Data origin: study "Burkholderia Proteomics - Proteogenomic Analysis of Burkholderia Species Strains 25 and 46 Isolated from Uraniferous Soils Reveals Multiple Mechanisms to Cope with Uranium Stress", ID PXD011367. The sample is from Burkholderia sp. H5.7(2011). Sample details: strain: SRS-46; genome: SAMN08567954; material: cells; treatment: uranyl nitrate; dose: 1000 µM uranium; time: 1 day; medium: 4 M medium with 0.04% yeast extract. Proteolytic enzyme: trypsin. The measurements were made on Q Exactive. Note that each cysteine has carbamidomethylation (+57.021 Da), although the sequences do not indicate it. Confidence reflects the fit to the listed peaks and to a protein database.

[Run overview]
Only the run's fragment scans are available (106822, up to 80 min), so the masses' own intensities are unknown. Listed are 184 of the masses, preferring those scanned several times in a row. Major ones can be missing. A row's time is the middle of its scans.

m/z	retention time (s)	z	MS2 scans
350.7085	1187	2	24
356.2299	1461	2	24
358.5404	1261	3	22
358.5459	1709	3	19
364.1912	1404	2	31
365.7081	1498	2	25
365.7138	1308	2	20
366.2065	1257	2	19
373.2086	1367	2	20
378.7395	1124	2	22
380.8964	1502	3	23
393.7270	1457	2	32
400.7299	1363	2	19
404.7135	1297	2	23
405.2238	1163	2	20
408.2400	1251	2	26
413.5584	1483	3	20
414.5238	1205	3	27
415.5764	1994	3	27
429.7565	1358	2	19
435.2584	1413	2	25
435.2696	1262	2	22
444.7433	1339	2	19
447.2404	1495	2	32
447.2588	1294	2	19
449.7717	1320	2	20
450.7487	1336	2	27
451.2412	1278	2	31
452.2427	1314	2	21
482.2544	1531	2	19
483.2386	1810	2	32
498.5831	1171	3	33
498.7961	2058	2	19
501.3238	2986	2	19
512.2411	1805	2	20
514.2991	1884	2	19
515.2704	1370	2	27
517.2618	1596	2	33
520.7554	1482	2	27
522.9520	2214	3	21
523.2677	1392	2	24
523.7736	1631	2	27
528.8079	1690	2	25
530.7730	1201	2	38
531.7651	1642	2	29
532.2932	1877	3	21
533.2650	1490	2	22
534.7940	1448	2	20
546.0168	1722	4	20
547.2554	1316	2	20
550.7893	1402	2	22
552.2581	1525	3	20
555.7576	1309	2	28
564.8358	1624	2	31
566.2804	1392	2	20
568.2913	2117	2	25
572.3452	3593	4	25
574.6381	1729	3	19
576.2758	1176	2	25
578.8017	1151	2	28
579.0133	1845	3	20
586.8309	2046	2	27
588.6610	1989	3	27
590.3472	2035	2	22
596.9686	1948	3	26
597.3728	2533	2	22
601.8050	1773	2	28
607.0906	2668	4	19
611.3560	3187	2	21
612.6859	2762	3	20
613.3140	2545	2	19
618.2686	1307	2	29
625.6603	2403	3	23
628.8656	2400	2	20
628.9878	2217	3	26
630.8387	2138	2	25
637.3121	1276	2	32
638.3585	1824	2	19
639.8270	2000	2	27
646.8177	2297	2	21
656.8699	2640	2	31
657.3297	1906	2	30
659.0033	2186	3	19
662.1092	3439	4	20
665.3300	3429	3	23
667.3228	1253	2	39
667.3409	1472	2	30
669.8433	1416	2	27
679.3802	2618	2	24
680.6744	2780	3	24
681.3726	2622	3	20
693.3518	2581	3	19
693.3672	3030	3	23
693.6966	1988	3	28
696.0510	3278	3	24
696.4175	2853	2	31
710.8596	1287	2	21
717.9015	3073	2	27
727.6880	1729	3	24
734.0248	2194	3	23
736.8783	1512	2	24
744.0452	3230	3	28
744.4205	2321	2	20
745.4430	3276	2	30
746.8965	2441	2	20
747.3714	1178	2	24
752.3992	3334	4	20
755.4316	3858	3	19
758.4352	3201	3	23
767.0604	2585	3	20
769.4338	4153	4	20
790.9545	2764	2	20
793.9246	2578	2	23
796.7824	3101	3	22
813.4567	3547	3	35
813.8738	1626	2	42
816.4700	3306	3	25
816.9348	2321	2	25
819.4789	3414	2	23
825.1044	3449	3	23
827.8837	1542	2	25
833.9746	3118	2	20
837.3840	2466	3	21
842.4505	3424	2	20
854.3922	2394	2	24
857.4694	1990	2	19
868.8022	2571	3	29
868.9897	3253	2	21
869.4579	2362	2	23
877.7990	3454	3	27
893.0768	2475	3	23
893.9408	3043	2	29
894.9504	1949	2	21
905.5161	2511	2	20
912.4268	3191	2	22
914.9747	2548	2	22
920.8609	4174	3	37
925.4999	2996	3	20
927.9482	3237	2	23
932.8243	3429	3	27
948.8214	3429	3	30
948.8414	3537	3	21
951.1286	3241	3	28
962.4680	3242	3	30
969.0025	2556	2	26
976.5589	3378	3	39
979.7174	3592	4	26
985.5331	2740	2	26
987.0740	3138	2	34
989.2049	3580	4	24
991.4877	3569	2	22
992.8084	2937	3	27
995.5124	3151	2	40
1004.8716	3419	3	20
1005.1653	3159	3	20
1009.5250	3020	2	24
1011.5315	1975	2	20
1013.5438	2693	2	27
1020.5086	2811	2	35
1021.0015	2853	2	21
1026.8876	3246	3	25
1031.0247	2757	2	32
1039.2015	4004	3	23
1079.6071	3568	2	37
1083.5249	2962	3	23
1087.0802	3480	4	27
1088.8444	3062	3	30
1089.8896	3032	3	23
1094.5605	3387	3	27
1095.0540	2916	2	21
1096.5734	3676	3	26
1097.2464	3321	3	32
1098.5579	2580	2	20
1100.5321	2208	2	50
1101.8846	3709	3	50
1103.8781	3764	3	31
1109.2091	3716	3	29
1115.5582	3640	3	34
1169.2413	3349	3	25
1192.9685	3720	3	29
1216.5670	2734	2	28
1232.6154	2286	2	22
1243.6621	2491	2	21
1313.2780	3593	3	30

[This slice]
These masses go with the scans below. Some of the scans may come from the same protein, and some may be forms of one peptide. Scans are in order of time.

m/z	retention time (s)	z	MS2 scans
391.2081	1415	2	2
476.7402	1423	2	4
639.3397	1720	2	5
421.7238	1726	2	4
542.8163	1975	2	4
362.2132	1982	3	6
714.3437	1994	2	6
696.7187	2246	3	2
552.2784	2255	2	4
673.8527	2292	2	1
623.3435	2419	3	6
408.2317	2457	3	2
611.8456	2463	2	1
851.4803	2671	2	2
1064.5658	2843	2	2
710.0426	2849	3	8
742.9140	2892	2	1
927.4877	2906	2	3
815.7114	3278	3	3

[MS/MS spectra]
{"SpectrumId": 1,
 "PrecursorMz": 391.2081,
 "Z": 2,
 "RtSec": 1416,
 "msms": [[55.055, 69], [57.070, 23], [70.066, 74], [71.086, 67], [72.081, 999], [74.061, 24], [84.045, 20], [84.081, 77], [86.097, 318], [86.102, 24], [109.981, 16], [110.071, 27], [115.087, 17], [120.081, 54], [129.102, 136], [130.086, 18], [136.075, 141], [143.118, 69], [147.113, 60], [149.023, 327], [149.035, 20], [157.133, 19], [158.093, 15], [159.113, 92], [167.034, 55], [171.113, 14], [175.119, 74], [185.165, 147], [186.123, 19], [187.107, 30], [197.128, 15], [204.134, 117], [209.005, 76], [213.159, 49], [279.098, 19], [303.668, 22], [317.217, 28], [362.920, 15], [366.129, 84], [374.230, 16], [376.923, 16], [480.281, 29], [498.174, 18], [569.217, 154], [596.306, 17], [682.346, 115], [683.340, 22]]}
Fragment annotation: 147.113 -> y1 +K, 204.134 -> y2 +G, 317.217 -> y3 +I, 480.281 -> y4 +Y, 682.346 -> y6 +SD, 187.107 -> b2 +VS, 129.102 -> y1-18, 130.086 -> y1-17, 186.123 -> y2-18, 159.113 -> a2, 143.118 -> internal IG-28, 171.113 -> internal IG, 279.098 -> internal DY, 366.129 -> internal SDY, 72.081 -> V immonium, 84.081 -> K-17 immonium, 86.097 -> L/I immonium, 136.075 -> Y immonium
Sequence: VSDYIGK 99%
From: Glutamate synthase [NADPH] large chain (WL73_08380, A0A107E9S3, Burkholderia ubonensis)

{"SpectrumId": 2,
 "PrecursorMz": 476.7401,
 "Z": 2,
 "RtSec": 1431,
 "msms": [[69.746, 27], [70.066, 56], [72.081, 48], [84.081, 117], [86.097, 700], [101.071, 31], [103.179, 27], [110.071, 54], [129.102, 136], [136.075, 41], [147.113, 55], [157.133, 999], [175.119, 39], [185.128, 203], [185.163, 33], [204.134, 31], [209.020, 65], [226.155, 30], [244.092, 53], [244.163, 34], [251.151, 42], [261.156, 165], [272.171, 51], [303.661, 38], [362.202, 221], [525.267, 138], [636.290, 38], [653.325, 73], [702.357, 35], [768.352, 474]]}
Fragment annotation: 147.113 -> y1 +K, 204.134 -> y2 +G, 261.156 -> y3 +G, 362.202 -> y4 +T, 525.267 -> y5 +Y, 653.325 -> y6 +Q, 768.352 -> y7 +D, 185.128 -> b2 +AI, 129.102 -> y1-18, 157.133 -> a2, 244.092 -> internal DQ, 84.081 -> K-17 immonium, 86.097 -> L/I immonium, 101.071 -> Q immonium, 136.075 -> Y immonium
Sequence: AIDQYTGGK 99%
From: Glutamate synthase [NADPH] large chain (WL73_08380, A0A107E9S3, Burkholderia ubonensis)

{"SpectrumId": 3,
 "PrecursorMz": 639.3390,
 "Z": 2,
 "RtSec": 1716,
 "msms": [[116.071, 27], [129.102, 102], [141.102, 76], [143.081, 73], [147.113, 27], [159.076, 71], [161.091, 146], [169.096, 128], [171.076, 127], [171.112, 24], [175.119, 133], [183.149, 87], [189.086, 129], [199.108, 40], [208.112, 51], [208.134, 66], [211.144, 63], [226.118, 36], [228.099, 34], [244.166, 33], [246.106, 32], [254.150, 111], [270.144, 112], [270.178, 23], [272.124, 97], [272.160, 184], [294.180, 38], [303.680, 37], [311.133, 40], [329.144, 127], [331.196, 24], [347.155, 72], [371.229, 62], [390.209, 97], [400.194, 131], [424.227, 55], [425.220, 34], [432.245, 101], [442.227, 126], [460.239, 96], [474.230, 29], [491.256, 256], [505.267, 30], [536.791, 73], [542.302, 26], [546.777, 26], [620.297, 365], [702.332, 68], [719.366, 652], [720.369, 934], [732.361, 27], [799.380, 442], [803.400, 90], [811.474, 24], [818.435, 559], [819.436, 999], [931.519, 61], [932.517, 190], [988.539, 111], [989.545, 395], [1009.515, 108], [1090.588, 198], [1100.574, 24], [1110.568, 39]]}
Fragment annotation: 175.119 -> y1 +R, 390.209 -> y4 +GSA, 491.256 -> y5 +T, 620.297 -> y6 +E, 719.366 -> y7 +V, 818.435 -> y8 +V, 931.519 -> y9 +L, 988.539 -> y10 +G, 189.086 -> b2 +TS, 347.155 -> b4 +TG, 460.239 -> b5 +L, 474.230 -> y5-17, 171.076 -> b2-18, 272.124 -> b3-18, 329.144 -> b4-18, 442.227 -> b5-18, 161.091 -> a2, 432.245 -> a5, 228.099 -> internal STG-18, 246.106 -> internal STG, 254.150 -> internal TGL-18, 272.160 -> internal TGL, 371.229 -> internal TGLV
Sequence: TSTGLVVETGSAR 99%
From: Glutamate synthase [NADPH] large chain (WL73_08380, A0A107E9S3, Burkholderia ubonensis)

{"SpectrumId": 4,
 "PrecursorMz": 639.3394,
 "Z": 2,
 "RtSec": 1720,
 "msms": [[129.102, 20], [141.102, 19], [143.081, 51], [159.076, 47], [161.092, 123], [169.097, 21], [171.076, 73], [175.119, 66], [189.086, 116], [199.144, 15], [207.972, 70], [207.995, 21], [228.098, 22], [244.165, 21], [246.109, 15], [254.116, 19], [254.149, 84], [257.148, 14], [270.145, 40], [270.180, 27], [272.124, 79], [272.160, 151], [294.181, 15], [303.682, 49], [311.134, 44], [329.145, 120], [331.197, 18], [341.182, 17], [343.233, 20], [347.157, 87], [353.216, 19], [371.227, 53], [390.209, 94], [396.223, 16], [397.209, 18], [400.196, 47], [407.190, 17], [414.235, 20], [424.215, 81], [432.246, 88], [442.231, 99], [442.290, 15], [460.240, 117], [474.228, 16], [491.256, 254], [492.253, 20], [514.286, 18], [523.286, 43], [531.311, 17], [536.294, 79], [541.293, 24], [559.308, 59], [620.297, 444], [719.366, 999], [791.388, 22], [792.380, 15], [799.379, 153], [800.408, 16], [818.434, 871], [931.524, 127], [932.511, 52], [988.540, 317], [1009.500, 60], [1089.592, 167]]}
Same precursor as scan 3 and at about the same time. Recurring here: scan 3's y1, y4, y5, y6, y7, y8, y9 and y10.
Fragment annotation: 175.119 -> y1 +R, 390.209 -> y4 +GSA, 491.256 -> y5 +T, 620.297 -> y6 +E, 719.366 -> y7 +V, 818.434 -> y8 +V, 931.524 -> y9 +L, 988.540 -> y10 +G, 1089.592 -> y11 +T, 189.086 -> b2 +TS, 347.157 -> b4 +TG, 460.240 -> b5 +L, 559.308 -> b6 +V, 474.228 -> y5-17, 536.294 -> y11-18^2+, 171.076 -> b2-18, 272.124 -> b3-18, 329.145 -> b4-18, 442.231 -> b5-18, 541.293 -> b6-18, 161.092 -> a2, 432.246 -> a5, 531.311 -> a6, 159.076 -> internal TG, 199.144 -> internal VV, 228.098 -> internal STG-18, 246.109 -> internal STG, 254.149 -> internal TGL-18, 270.180 -> internal GLV, 272.160 -> internal TGL, 371.227 -> internal TGLV
Sequence: TSTGLVVETGSAR 99%
From: Glutamate synthase [NADPH] large chain (WL73_08380, A0A107E9S3, Burkholderia ubonensis)

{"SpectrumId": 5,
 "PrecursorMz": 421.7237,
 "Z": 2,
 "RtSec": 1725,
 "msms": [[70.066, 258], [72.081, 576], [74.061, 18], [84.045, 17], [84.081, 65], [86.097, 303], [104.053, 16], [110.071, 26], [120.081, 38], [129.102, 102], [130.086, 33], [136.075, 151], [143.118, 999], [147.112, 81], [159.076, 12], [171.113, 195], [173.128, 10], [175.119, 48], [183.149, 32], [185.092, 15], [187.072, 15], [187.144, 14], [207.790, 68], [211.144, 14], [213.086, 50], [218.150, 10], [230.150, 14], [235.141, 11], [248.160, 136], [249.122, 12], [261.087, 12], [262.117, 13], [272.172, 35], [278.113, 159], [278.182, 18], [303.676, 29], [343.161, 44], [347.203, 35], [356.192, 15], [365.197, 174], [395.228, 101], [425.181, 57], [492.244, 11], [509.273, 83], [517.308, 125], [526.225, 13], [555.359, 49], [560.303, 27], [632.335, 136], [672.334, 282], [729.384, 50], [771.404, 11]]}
Fragment annotation: 147.112 -> y1 +K, 248.160 -> y2 +T, 395.228 -> y3 +F, 509.273 -> y4 +N, 672.334 -> y5 +Y, 771.404 -> y6 +V, 171.113 -> b2 +AV, 129.102 -> y1-18, 130.086 -> y1-17, 230.150 -> y2-18, 492.244 -> y4-17, 143.118 -> a2, 249.122 -> internal FT, 262.117 -> internal NF, 278.113 -> internal YN, 425.181 -> internal YNF, 526.225 -> internal YNFT, 72.081 -> V immonium, 74.061 -> T immonium, 84.081 -> K-17 immonium, 120.081 -> F immonium, 136.075 -> Y immonium
Sequence: AVYNFTK 99%
From: Glutamate synthase [NADPH] large chain (WL73_08380, A0A107E9S3, Burkholderia ubonensis)

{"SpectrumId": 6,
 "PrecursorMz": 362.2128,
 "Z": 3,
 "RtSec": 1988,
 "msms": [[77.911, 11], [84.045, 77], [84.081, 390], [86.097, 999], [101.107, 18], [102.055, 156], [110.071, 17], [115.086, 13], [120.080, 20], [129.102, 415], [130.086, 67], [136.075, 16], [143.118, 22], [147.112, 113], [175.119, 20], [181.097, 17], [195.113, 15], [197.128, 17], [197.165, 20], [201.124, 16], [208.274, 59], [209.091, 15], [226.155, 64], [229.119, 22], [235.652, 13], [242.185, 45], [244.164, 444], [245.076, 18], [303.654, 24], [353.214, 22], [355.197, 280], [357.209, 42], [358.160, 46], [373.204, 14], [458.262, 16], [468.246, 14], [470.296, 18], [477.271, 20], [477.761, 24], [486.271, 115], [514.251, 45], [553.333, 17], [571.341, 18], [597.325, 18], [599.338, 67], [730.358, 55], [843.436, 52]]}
Fragment annotation: 147.112 -> y1 +K, 244.164 -> y2 +P, 373.204 -> y3 +E, 730.358 -> y6 +DEI, 843.436 -> y7 +L, 486.271 -> y8^2+ +K, 242.185 -> b2 +IK, 470.296 -> b4 +LD, 235.652 -> b4^2+, 599.338 -> b5 +E, 129.102 -> y1-18, 130.086 -> y1-17, 226.155 -> y2-18, 355.197 -> y3-18, 597.325 -> y5-18, 477.271 -> y8-18^2+, 477.761 -> y8-17^2+, 571.341 -> a5, 201.124 -> internal LD-28, 229.119 -> internal LD, 245.076 -> internal DE, 357.209 -> internal KLD, 358.160 -> internal LDE, 84.045 -> E-18 immonium, 84.081 -> K-17 immonium, 86.097 -> L/I immonium, 101.107 -> K immonium, 102.055 -> E immonium
Sequence: IKLDEIEPK 99%
From: Glutamate synthase [NADPH] large chain (WL73_08380, A0A107E9S3, Burkholderia ubonensis)

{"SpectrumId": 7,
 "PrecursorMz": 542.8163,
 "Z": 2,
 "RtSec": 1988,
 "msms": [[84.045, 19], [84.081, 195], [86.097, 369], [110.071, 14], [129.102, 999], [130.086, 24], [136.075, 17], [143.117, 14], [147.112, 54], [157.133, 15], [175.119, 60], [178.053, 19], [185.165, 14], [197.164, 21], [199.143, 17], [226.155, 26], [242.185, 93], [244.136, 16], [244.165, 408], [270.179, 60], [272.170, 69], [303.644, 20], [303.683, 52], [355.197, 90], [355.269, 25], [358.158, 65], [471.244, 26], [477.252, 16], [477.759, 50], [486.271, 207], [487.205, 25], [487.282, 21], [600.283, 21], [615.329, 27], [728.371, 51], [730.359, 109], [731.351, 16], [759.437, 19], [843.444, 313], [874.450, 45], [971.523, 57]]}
The same neutral mass as scan 6, in a different charge state and at about the same time. Shared peaks include scan 6's b2, y1, y2, y6, y7 and y8^2+.
Fragment annotation: 147.112 -> y1 +K, 244.165 -> y2 +P, 615.329 -> y5 +EIE, 730.359 -> y6 +D, 843.444 -> y7 +L, 486.271 -> y8^2+ +K, 242.185 -> b2 +IK, 355.269 -> b3 +L, 129.102 -> y1-18, 130.086 -> y1-17, 226.155 -> y2-18, 355.197 -> y3-18, 477.759 -> y8-17^2+, 358.158 -> internal LDE, 471.244 -> internal LDEI, 487.205 -> internal DEIE, 84.045 -> E-18 immonium, 84.081 -> K-17 immonium, 86.097 -> L/I immonium
Sequence: IKLDEIEPK 99%
From: Glutamate synthase [NADPH] large chain (WL73_08380, A0A107E9S3, Burkholderia ubonensis)

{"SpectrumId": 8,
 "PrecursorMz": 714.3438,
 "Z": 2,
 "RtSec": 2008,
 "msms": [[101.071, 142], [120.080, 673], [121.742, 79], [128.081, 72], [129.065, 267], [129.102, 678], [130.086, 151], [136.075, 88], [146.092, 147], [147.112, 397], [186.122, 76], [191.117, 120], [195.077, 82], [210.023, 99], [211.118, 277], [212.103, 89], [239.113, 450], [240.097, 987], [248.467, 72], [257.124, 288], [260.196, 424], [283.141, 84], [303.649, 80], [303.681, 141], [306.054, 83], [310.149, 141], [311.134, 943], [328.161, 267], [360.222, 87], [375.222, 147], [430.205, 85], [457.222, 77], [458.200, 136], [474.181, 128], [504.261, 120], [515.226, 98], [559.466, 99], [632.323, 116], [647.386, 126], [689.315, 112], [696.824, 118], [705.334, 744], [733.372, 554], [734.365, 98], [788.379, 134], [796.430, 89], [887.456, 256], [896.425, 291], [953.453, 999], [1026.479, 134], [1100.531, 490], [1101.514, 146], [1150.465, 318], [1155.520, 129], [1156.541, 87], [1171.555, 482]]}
Fragment annotation: 147.112 -> y1 +K, 260.196 -> y2 +L, 375.222 -> y3 +D, 504.261 -> y4 +E, 632.323 -> y5 +Q, 733.372 -> y6 +T, 896.425 -> y7 +Y, 953.453 -> y8 +G, 1100.531 -> y9 +F, 1171.555 -> y10 +A, 257.124 -> b2 +QQ, 328.161 -> b3 +A, 129.102 -> y1-18, 130.086 -> y1-17, 239.113 -> b2-18, 240.097 -> b2-17, 310.149 -> b3-18, 311.134 -> b3-17, 457.222 -> b4-18, 458.200 -> b4-17, 515.226 -> b5-17, 1150.465 -> b10-18, 101.071 -> a1, 705.334 -> prec-18^2+, 474.181 -> internal TQED, 120.080 -> F immonium, 136.075 -> Y immonium
Sequence: QQAFGYTQEDLK 99%
From: Glutamate synthase [NADPH] large chain (WL73_08380, A0A107E9S3, Burkholderia ubonensis)

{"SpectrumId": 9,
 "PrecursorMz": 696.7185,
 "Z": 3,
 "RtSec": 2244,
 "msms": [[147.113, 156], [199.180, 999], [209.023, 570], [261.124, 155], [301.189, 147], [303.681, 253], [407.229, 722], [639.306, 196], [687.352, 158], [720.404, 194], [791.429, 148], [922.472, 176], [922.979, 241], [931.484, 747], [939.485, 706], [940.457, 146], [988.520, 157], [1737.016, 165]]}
Fragment annotation: 147.113 -> y1 +K, 407.229 -> y3 +PY, 303.681 -> y5^2+ +AK, 720.404 -> y6 +N, 931.484 -> y16^2+, 922.472 -> y16-18^2+, 922.979 -> y16-17^2+, 199.180 -> a2, 261.124 -> internal PY
Sequence: IIDDKELKDNLANAKPYK 90%
From: Glutamate synthase [NADPH] large chain (WL73_08380, A0A107E9S3, Burkholderia ubonensis)

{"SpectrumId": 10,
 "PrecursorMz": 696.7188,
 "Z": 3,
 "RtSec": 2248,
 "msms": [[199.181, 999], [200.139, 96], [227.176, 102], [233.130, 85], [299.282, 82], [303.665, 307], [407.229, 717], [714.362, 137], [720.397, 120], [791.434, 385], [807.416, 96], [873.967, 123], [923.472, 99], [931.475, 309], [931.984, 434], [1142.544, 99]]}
The same precursor as scan 9 and at about the same time. Shared peaks include scan 9's y3, y6 and y16^2+.
Fragment annotation: 407.229 -> y3 +PYK, 720.397 -> y6 +NAK, 791.434 -> y7 +A, 873.967 -> y15^2+, 931.475 -> y16^2+ +D, 227.176 -> b2 +II, 714.362 -> b6, 199.181 -> a2, 200.139 -> internal AK, 931.984 -> y16^2+ isotope
Sequence: IIDDKELKDNLANAKPYK 90%
From: Glutamate synthase [NADPH] large chain (WL73_08380, A0A107E9S3, Burkholderia ubonensis)

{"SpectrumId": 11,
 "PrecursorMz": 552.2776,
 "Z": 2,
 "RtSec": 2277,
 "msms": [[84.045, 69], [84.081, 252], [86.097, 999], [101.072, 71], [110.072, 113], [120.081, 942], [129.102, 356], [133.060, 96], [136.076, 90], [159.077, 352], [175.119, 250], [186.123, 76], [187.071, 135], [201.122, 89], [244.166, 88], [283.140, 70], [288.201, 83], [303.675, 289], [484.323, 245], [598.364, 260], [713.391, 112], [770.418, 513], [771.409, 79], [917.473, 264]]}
Fragment annotation: 175.119 -> y1 +R, 288.201 -> y2 +L, 484.323 -> y4 +PV, 598.364 -> y5 +N, 713.391 -> y6 +D, 770.418 -> y7 +G, 917.473 -> y8 +F, 187.071 -> b2 +DA, 159.077 -> a2, 86.097 -> L/I immonium, 120.081 -> F immonium
Sequence: DAFGDNPVLR 99%
From: Glutamate synthase [NADPH] large chain (WL73_08380, A0A107E9S3, Burkholderia ubonensis)

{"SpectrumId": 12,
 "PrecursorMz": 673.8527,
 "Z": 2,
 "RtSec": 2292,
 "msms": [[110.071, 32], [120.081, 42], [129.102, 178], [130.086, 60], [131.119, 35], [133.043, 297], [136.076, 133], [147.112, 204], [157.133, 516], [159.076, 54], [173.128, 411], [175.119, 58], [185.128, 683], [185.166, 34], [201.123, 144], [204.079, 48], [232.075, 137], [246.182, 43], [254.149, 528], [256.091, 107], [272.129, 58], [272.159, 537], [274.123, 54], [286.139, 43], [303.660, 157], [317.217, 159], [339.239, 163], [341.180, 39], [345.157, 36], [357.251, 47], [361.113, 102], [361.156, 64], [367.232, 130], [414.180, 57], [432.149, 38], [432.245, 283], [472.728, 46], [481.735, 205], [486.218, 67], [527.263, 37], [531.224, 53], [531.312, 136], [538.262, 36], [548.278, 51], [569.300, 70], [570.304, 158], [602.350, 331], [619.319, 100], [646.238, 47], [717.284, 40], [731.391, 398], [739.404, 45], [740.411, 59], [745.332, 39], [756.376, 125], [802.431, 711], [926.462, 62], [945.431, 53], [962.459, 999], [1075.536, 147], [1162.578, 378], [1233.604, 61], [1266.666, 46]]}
Fragment annotation: 147.112 -> y1 +K, 246.182 -> y2 +V, 317.217 -> y3 +A, 432.245 -> y4 +D, 531.312 -> y5 +V, 602.350 -> y6 +A, 731.391 -> y7 +E, 802.431 -> y8 +A, 962.459 -> y9 +C, 481.735 -> y9^2+, 1075.536 -> y10 +L, 1162.578 -> y11 +S, 1233.604 -> y12 +A, 185.128 -> b2 +LA, 272.159 -> b3 +S, 129.102 -> y1-18, 130.086 -> y1-17, 945.431 -> y9-17, 472.728 -> y9-18^2+, 254.149 -> b3-18, 367.232 -> b4-18, 527.263 -> b5-18, 157.133 -> a2, 159.076 -> internal AS, 173.128 -> internal SL-28, 201.123 -> internal SL, 204.079 -> internal CA-28, 232.075 -> internal CA, 274.123 -> internal LC, 286.139 -> internal AVD, 345.157 -> internal LCA, 133.043 -> C(cam) immonium
Sequence: LASLCAEAVDAVK 99%
From: Glutamate synthase [NADPH] large chain (WL73_08380, A0A107E9S3, Burkholderia ubonensis)

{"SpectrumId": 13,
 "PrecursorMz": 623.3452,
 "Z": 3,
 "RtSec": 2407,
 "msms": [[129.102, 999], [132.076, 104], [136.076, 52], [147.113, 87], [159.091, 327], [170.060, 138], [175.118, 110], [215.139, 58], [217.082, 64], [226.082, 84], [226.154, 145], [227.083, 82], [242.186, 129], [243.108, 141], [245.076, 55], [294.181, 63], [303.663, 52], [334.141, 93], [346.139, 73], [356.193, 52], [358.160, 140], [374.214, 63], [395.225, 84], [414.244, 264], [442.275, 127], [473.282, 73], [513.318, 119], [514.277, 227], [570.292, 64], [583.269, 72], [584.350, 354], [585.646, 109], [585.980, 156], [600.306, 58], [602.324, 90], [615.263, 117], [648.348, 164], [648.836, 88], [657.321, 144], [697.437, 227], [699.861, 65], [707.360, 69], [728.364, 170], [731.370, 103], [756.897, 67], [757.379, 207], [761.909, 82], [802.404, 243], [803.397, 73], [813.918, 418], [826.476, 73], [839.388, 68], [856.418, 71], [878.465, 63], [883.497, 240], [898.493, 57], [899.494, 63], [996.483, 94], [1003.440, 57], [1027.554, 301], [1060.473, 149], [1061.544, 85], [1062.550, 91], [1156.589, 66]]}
Relative to scan 6, the neutral mass is about 783.40 Da heavier. The peaks in common include that scan's b2. Shifted by that mass: scan 6's y2 to 1027.554 (y10 here), y3 to 1156.589 (y11 here).
Fragment annotation: 175.118 -> y1 +R, 374.214 -> y4 +AAG, 473.282 -> y5 +V, 602.324 -> y6 +E, 731.370 -> y7 +E, 802.404 -> y8 +A, 1027.554 -> y10 +PK, 514.277 -> y10^2+, 1156.589 -> y11 +E, 699.861 -> y13^2+ +EI, 757.379 -> y14^2+ +D, 813.918 -> y15^2+ +L, 585.646 -> y16^3+ +K, 242.186 -> b2 +IK, 570.292 -> y11-17^2+, 358.160 -> internal LDE, 585.980 -> y16^3+ isotope
Sequence: IKLDEIEPKAEEVAAGR 99%
From: Glutamate synthase [NADPH] large chain (WL73_08380, A0A107E9S3, Burkholderia ubonensis)

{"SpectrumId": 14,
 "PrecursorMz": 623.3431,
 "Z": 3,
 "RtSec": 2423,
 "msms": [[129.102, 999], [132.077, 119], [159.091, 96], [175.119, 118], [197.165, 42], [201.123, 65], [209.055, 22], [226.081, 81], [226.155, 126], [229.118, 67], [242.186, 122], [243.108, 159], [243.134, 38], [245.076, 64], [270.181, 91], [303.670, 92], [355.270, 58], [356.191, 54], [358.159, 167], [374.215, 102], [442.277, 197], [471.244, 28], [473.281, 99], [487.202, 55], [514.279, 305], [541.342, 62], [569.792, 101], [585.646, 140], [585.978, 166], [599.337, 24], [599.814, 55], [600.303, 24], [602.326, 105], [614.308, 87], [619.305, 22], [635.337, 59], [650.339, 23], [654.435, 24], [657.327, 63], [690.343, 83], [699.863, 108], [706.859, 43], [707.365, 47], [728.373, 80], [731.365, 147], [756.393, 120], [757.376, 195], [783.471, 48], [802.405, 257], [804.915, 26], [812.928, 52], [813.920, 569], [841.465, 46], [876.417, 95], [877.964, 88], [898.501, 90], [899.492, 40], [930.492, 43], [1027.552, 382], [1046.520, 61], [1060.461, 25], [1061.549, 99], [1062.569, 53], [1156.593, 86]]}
The same precursor as scan 13 and at about the same time. Recurring here: that scan's y8, y10, y10^2+, y11, y13^2+, y14^2+, y15^2+ and y16^3+.
Fragment annotation: 175.119 -> y1 +R, 374.215 -> y4 +AAG, 473.281 -> y5 +V, 602.326 -> y6 +E, 731.365 -> y7 +E, 802.405 -> y8 +A, 930.492 -> y9 +K, 1027.552 -> y10 +P, 514.279 -> y10^2+, 1156.593 -> y11 +E, 635.337 -> y12^2+ +I, 699.863 -> y13^2+ +E, 757.376 -> y14^2+ +D, 813.920 -> y15^2+ +L, 877.964 -> y16^2+ +K, 585.646 -> y16^3+, 242.186 -> b2 +IK, 355.270 -> b3 +L, 599.337 -> b5 +DE, 841.465 -> b7 +IE, 569.792 -> y11-18^2+, 804.915 -> y15-18^2+, 201.123 -> internal LD-28, 226.155 -> internal PK, 229.118 -> internal LD, 243.134 -> internal EI, 245.076 -> internal DE, 358.159 -> internal LDE, 471.244 -> internal LDEI, 487.202 -> internal DEIE, 585.978 -> y16^3+ isotope
Sequence: IKLDEIEPKAEEVAAGR 99%
From: Glutamate synthase [NADPH] large chain (WL73_08380, A0A107E9S3, Burkholderia ubonensis)

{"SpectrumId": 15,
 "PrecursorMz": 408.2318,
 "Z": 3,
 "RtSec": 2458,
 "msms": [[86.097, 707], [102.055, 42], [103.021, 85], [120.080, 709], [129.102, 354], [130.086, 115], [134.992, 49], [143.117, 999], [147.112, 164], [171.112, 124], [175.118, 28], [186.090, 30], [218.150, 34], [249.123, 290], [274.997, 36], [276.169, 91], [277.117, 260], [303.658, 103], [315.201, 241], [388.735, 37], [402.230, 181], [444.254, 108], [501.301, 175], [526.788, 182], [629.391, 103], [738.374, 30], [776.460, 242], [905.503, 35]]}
Fragment annotation: 147.112 -> y1 +K, 218.150 -> y2 +A, 315.201 -> y3 +P, 402.230 -> y4 +S, 501.301 -> y5 +V, 629.391 -> y6 +K, 776.460 -> y7 +F, 388.735 -> y7^2+, 905.503 -> y8 +E, 526.788 -> y9^2+ +F, 171.112 -> b2 +GL, 129.102 -> y1-18, 130.086 -> y1-17, 444.254 -> y8-18^2+, 143.117 -> a2, 249.123 -> internal FE-28, 276.169 -> internal FK, 277.117 -> internal FE, 86.097 -> L/I immonium, 102.055 -> E immonium, 120.080 -> F immonium
Sequence: GLFEFKVSPAK 99%
From: Glutamate synthase [NADPH] large chain (WL73_08380, A0A107E9S3, Burkholderia ubonensis)

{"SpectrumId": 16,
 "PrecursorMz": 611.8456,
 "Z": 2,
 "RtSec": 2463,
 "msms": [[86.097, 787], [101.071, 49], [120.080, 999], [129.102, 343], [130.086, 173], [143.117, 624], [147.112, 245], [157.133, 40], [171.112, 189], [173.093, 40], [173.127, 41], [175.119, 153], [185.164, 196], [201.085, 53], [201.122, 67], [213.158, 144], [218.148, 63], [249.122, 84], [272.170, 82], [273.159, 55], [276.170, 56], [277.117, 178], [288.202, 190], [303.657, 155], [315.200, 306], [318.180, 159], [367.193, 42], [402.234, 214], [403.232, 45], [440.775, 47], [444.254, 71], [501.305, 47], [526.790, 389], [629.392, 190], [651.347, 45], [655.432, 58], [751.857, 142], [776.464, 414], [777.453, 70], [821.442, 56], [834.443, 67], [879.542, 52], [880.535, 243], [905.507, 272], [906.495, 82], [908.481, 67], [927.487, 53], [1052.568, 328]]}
Same neutral mass as scan 15, in a different charge state and at about the same time. Recurring here: that scan's y2, y3, y4, y5, y6, y7, y8 and y9^2+.
Fragment annotation: 147.112 -> y1 +K, 218.148 -> y2 +A, 315.200 -> y3 +P, 402.234 -> y4 +S, 501.305 -> y5 +V, 629.392 -> y6 +K, 776.464 -> y7 +F, 905.507 -> y8 +E, 1052.568 -> y9 +F, 526.790 -> y9^2+, 171.112 -> b2 +GL, 318.180 -> b3 +F, 821.442 -> b7, 908.481 -> b8 +S, 129.102 -> y1-18, 130.086 -> y1-17, 201.122 -> y2-17, 444.254 -> y8-18^2+, 143.117 -> a2, 249.122 -> internal FE-28, 276.170 -> internal FK, 277.117 -> internal FE, 86.097 -> L/I immonium, 120.080 -> F immonium
Sequence: GLFEFKVSPAK 99%
From: Glutamate synthase [NADPH] large chain (WL73_08380, A0A107E9S3, Burkholderia ubonensis)

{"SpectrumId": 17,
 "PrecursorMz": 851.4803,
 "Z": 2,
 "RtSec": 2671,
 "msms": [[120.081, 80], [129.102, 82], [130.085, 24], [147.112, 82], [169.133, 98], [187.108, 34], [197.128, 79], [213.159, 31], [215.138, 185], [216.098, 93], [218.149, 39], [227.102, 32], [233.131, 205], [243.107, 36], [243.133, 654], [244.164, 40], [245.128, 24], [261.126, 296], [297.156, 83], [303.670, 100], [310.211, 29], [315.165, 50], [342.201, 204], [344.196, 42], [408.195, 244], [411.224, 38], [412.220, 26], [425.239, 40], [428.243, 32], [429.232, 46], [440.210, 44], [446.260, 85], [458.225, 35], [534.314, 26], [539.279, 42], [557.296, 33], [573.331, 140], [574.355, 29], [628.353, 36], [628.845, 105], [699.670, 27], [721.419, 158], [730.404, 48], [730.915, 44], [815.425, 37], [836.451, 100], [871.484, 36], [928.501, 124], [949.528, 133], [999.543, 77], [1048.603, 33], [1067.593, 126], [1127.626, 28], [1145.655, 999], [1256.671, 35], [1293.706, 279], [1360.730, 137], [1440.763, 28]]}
Fragment annotation: 147.112 -> y1 +K, 218.149 -> y2 +A, 446.260 -> y4 +DI, 574.355 -> y5 +K, 721.419 -> y6 +F, 836.451 -> y7 +D, 949.528 -> y8 +L, 1048.603 -> y9 +V, 1145.655 -> y10 +P, 573.331 -> y10^2+, 1360.730 -> y12 +SQ, 730.404 -> y13^2+ +V, 243.133 -> b2 +LE, 342.201 -> b3 +V, 429.232 -> b4 +S, 557.296 -> b5 +Q, 1256.671 -> b11, 628.845 -> b11^2+, 129.102 -> y1-18, 130.085 -> y1-17, 428.243 -> y4-18, 1127.626 -> y10-18, 628.353 -> y11-18^2+, 411.224 -> b4-18, 539.279 -> b5-18, 215.138 -> a2, 169.133 -> internal PV-28, 187.108 -> internal VS, 197.128 -> internal PV, 213.159 -> internal VL, 216.098 -> internal SQ, 297.156 -> internal VSQ-18, 310.211 -> internal PVL, 315.165 -> internal VSQ, 412.220 -> internal VSQP, 425.239 -> internal PVLD, 120.081 -> F immonium
Sequence: LEVSQPVLDFKDIAK 99%
From: Glutamate synthase [NADPH] large chain (WL73_08380, A0A107E9S3, Burkholderia ubonensis)
Likely co-fragmented peptide: M(ox)IFPEPVISQAVEPK, charge 2, m/z 850.95; its peaks: 244.164 -> y2, 261.126 -> b2, 408.195 -> b3, 871.484 -> y8, 1293.706 -> y12, 1440.763 -> y13

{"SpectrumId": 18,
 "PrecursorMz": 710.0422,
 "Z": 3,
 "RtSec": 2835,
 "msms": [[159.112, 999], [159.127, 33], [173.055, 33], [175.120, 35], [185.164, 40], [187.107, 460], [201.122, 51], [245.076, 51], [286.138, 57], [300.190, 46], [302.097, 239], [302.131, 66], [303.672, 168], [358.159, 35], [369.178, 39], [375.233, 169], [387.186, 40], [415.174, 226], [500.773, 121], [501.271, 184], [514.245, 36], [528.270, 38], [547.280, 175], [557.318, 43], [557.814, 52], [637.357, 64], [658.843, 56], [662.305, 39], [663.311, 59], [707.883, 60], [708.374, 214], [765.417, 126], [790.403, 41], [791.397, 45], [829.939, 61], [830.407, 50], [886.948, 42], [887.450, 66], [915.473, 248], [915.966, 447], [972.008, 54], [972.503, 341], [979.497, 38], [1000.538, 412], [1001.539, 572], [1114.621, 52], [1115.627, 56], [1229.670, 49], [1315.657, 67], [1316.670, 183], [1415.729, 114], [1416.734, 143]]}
Fragment annotation: 175.120 -> y1 +R, 375.233 -> y3 +SL, 547.280 -> y5 +GD, 662.305 -> y6 +D, 790.403 -> y7 +K, 1000.538 -> y9 +PL, 500.773 -> y9^2+, 557.318 -> y10^2+ +I, 707.883 -> y13^2+ +VSD, 187.107 -> b2 +SV, 300.190 -> b3 +I, 387.186 -> y7-17^2+, 159.112 -> a2, 286.138 -> internal IGD, 302.097 -> internal GDE, 302.131 -> internal VSD, 358.159 -> internal DEI
Sequence: SVIGDEIVSDIPLKDGDSLR 99%
From: Glutamate synthase [NADPH] large chain (WL73_08380, A0A107E9S3, Burkholderia ubonensis)

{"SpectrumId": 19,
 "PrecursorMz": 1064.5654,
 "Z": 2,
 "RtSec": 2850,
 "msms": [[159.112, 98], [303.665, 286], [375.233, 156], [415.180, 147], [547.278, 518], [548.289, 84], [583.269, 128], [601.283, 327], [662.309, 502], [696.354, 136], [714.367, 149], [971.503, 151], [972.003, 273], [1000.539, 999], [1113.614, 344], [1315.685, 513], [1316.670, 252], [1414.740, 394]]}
The same neutral mass as scan 18, in a different charge state and at about the same time. Shared peaks include that scan's y3, y5, y6 and y9.
Fragment annotation: 375.233 -> y3 +SLR, 547.278 -> y5 +GD, 662.309 -> y6 +D, 1000.539 -> y9 +PLK, 1113.614 -> y10 +I, 1315.685 -> y12 +SD, 1414.740 -> y13 +V, 971.503 -> y18^2+, 601.283 -> b6, 714.367 -> b7 +I, 583.269 -> b6-18, 696.354 -> b7-18, 159.112 -> a2, 415.180 -> internal IGDE, 972.003 -> y18^2+ isotope
Sequence: SVIGDEIVSDIPLKDGDSLR 90%
From: Glutamate synthase [NADPH] large chain (WL73_08380, A0A107E9S3, Burkholderia ubonensis)

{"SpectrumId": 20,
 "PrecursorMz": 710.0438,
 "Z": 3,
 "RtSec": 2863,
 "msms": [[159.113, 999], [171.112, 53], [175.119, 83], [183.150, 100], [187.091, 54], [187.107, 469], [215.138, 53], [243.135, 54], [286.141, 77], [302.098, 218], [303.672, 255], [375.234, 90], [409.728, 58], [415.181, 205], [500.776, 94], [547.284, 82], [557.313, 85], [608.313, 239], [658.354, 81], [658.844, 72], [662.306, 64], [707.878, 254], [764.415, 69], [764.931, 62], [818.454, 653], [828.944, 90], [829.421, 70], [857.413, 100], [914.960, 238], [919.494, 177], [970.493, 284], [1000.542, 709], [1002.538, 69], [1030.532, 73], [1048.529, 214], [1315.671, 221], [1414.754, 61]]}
Same precursor as scan 18 and at about the same time. Recurring here: that scan's y1, y3, y5, y6, y9, y9^2+, y10^2+ and y13^2+.
Fragment annotation: 175.119 -> y1 +R, 375.234 -> y3 +SL, 547.284 -> y5 +GD, 662.306 -> y6 +D, 1000.542 -> y9 +PLK, 500.776 -> y9^2+, 557.313 -> y10^2+ +I, 1315.671 -> y12 +SD, 658.354 -> y12^2+, 1414.754 -> y13 +V, 707.878 -> y13^2+, 764.415 -> y14^2+ +I, 828.944 -> y15^2+ +E, 914.960 -> y17^2+ +GD, 187.107 -> b2 +SV, 159.113 -> a2, 171.112 -> internal IG, 215.138 -> internal EI-28, 243.135 -> internal EI, 286.141 -> internal IGD, 302.098 -> internal GDE, 415.181 -> internal IGDE
Sequence: SVIGDEIVSDIPLKDGDSLR 99%
From: Glutamate synthase [NADPH] large chain (WL73_08380, A0A107E9S3, Burkholderia ubonensis)

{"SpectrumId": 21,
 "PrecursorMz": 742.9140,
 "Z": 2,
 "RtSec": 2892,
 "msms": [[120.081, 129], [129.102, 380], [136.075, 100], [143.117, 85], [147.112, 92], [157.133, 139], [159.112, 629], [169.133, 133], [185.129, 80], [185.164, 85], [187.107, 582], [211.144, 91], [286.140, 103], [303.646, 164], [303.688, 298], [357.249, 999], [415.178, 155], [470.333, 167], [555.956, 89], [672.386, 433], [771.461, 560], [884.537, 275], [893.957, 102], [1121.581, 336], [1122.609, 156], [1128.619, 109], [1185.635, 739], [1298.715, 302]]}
Against scan 18, the neutral mass is about 643.29 Da lighter. Recurring here: that scan's b2. Shifted by that mass: scan 18's y7 to 147.112 (y1 here), y9 to 357.249 (y3 here).
Fragment annotation: 147.112 -> y1 +K, 357.249 -> y3 +PL, 470.333 -> y4 +I, 672.386 -> y6 +SD, 771.461 -> y7 +V, 884.537 -> y8 +I, 1128.619 -> y10 +DE, 1185.635 -> y11 +G, 1298.715 -> y12 +I, 187.107 -> b2 +SV, 129.102 -> y1-18, 159.112 -> a2, 211.144 -> internal IP, 286.140 -> internal IGD
Sequence: SVIGDEIVSDIPLK 99%
From: Glutamate synthase [NADPH] large chain (WL73_08380, A0A107E9S3, Burkholderia ubonensis)

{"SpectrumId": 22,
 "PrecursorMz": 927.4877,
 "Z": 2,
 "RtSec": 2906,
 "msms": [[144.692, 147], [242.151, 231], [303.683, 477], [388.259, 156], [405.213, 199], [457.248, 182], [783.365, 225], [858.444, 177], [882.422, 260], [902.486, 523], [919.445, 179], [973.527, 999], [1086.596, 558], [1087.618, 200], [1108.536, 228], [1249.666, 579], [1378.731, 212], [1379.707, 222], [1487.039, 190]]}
Fragment annotation: 388.259 -> y3 +QIK, 902.486 -> y8, 973.527 -> y9 +A, 1086.596 -> y10 +L, 1249.666 -> y11 +Y, 1378.731 -> y12 +E, 405.213 -> b4, 242.151 -> internal QI
Sequence: FGVTAEYLASADQIQIK 90%
From: Glutamate synthase [NADPH] large chain (WL73_08380, A0A107E9S3, Burkholderia ubonensis)

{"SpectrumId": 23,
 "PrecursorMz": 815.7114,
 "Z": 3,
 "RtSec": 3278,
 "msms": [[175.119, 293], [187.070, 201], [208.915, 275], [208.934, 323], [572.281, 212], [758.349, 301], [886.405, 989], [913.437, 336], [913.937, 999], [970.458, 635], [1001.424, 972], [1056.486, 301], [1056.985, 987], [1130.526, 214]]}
Fragment annotation: 175.119 -> y1 +R, 572.281 -> y4 +YAY, 758.349 -> y6 +GE, 886.405 -> y8 +AG, 1001.424 -> y9 +D, 913.437 -> y16^2+, 970.458 -> y17^2+ +N, 1056.486 -> y19^2+ +GD, 187.070 -> b2 +DA
Sequence: DAFGDNPVLRDMLDAGGEYAYR 90%
From: Glutamate synthase [NADPH] large chain (WL73_08380, A0A107E9S3, Burkholderia ubonensis)

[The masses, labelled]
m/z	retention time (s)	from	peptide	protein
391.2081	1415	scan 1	VSDYIGK	Glutamate synthase [NADPH] large chain (A0A107E9S3)
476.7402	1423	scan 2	AIDQYTGGK	Glutamate synthase [NADPH] large chain (A0A107E9S3)
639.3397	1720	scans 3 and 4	TSTGLVVETGSAR	Glutamate synthase [NADPH] large chain (A0A107E9S3)
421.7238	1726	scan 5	AVYNFTK	Glutamate synthase [NADPH] large chain (A0A107E9S3)
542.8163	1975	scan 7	IKLDEIEPK	Glutamate synthase [NADPH] large chain (A0A107E9S3)
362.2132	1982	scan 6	IKLDEIEPK	Glutamate synthase [NADPH] large chain (A0A107E9S3)
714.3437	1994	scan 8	QQAFGYTQEDLK	Glutamate synthase [NADPH] large chain (A0A107E9S3)
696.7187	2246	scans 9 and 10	IIDDKELKDNLANAKPYK	Glutamate synthase [NADPH] large chain (A0A107E9S3)
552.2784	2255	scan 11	DAFGDNPVLR	Glutamate synthase [NADPH] large chain (A0A107E9S3)
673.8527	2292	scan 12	LASLCAEAVDAVK	Glutamate synthase [NADPH] large chain (A0A107E9S3)
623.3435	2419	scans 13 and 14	IKLDEIEPKAEEVAAGR	Glutamate synthase [NADPH] large chain (A0A107E9S3)
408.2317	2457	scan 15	GLFEFKVSPAK	Glutamate synthase [NADPH] large chain (A0A107E9S3)
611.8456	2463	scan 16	GLFEFKVSPAK	Glutamate synthase [NADPH] large chain (A0A107E9S3)
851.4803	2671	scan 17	LEVSQPVLDFKDIAK	Glutamate synthase [NADPH] large chain (A0A107E9S3)
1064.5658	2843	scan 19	SVIGDEIVSDIPLKDGDSLR	Glutamate synthase [NADPH] large chain (A0A107E9S3)
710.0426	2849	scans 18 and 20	SVIGDEIVSDIPLKDGDSLR	Glutamate synthase [NADPH] large chain (A0A107E9S3)
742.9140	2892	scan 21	SVIGDEIVSDIPLK	Glutamate synthase [NADPH] large chain (A0A107E9S3)
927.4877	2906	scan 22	FGVTAEYLASADQIQIK	Glutamate synthase [NADPH] large chain (A0A107E9S3)
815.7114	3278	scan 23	DAFGDNPVLRDMLDAGGEYAYR	Glutamate synthase [NADPH] large chain (A0A107E9S3)

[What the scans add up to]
- Scans 1, 2, 3, 4, 5, 6, 7, 8, 9, 10, 11, 12, 13, 14, 15, 16, 17, 18, 19, 20, 21, 22 and 23: 16 peptides of Glutamate synthase [NADPH] large chain (WL73_08380, A0A107E9S3, Burkholderia ubonensis). These scans cover residues 431-448, 456-472, 482-493, 575-589, 592-600, 623-635, 675-687, 728-734, 800-821, 868-878, 953-972, 983-999 and 1017-1023 of its 1567 residues.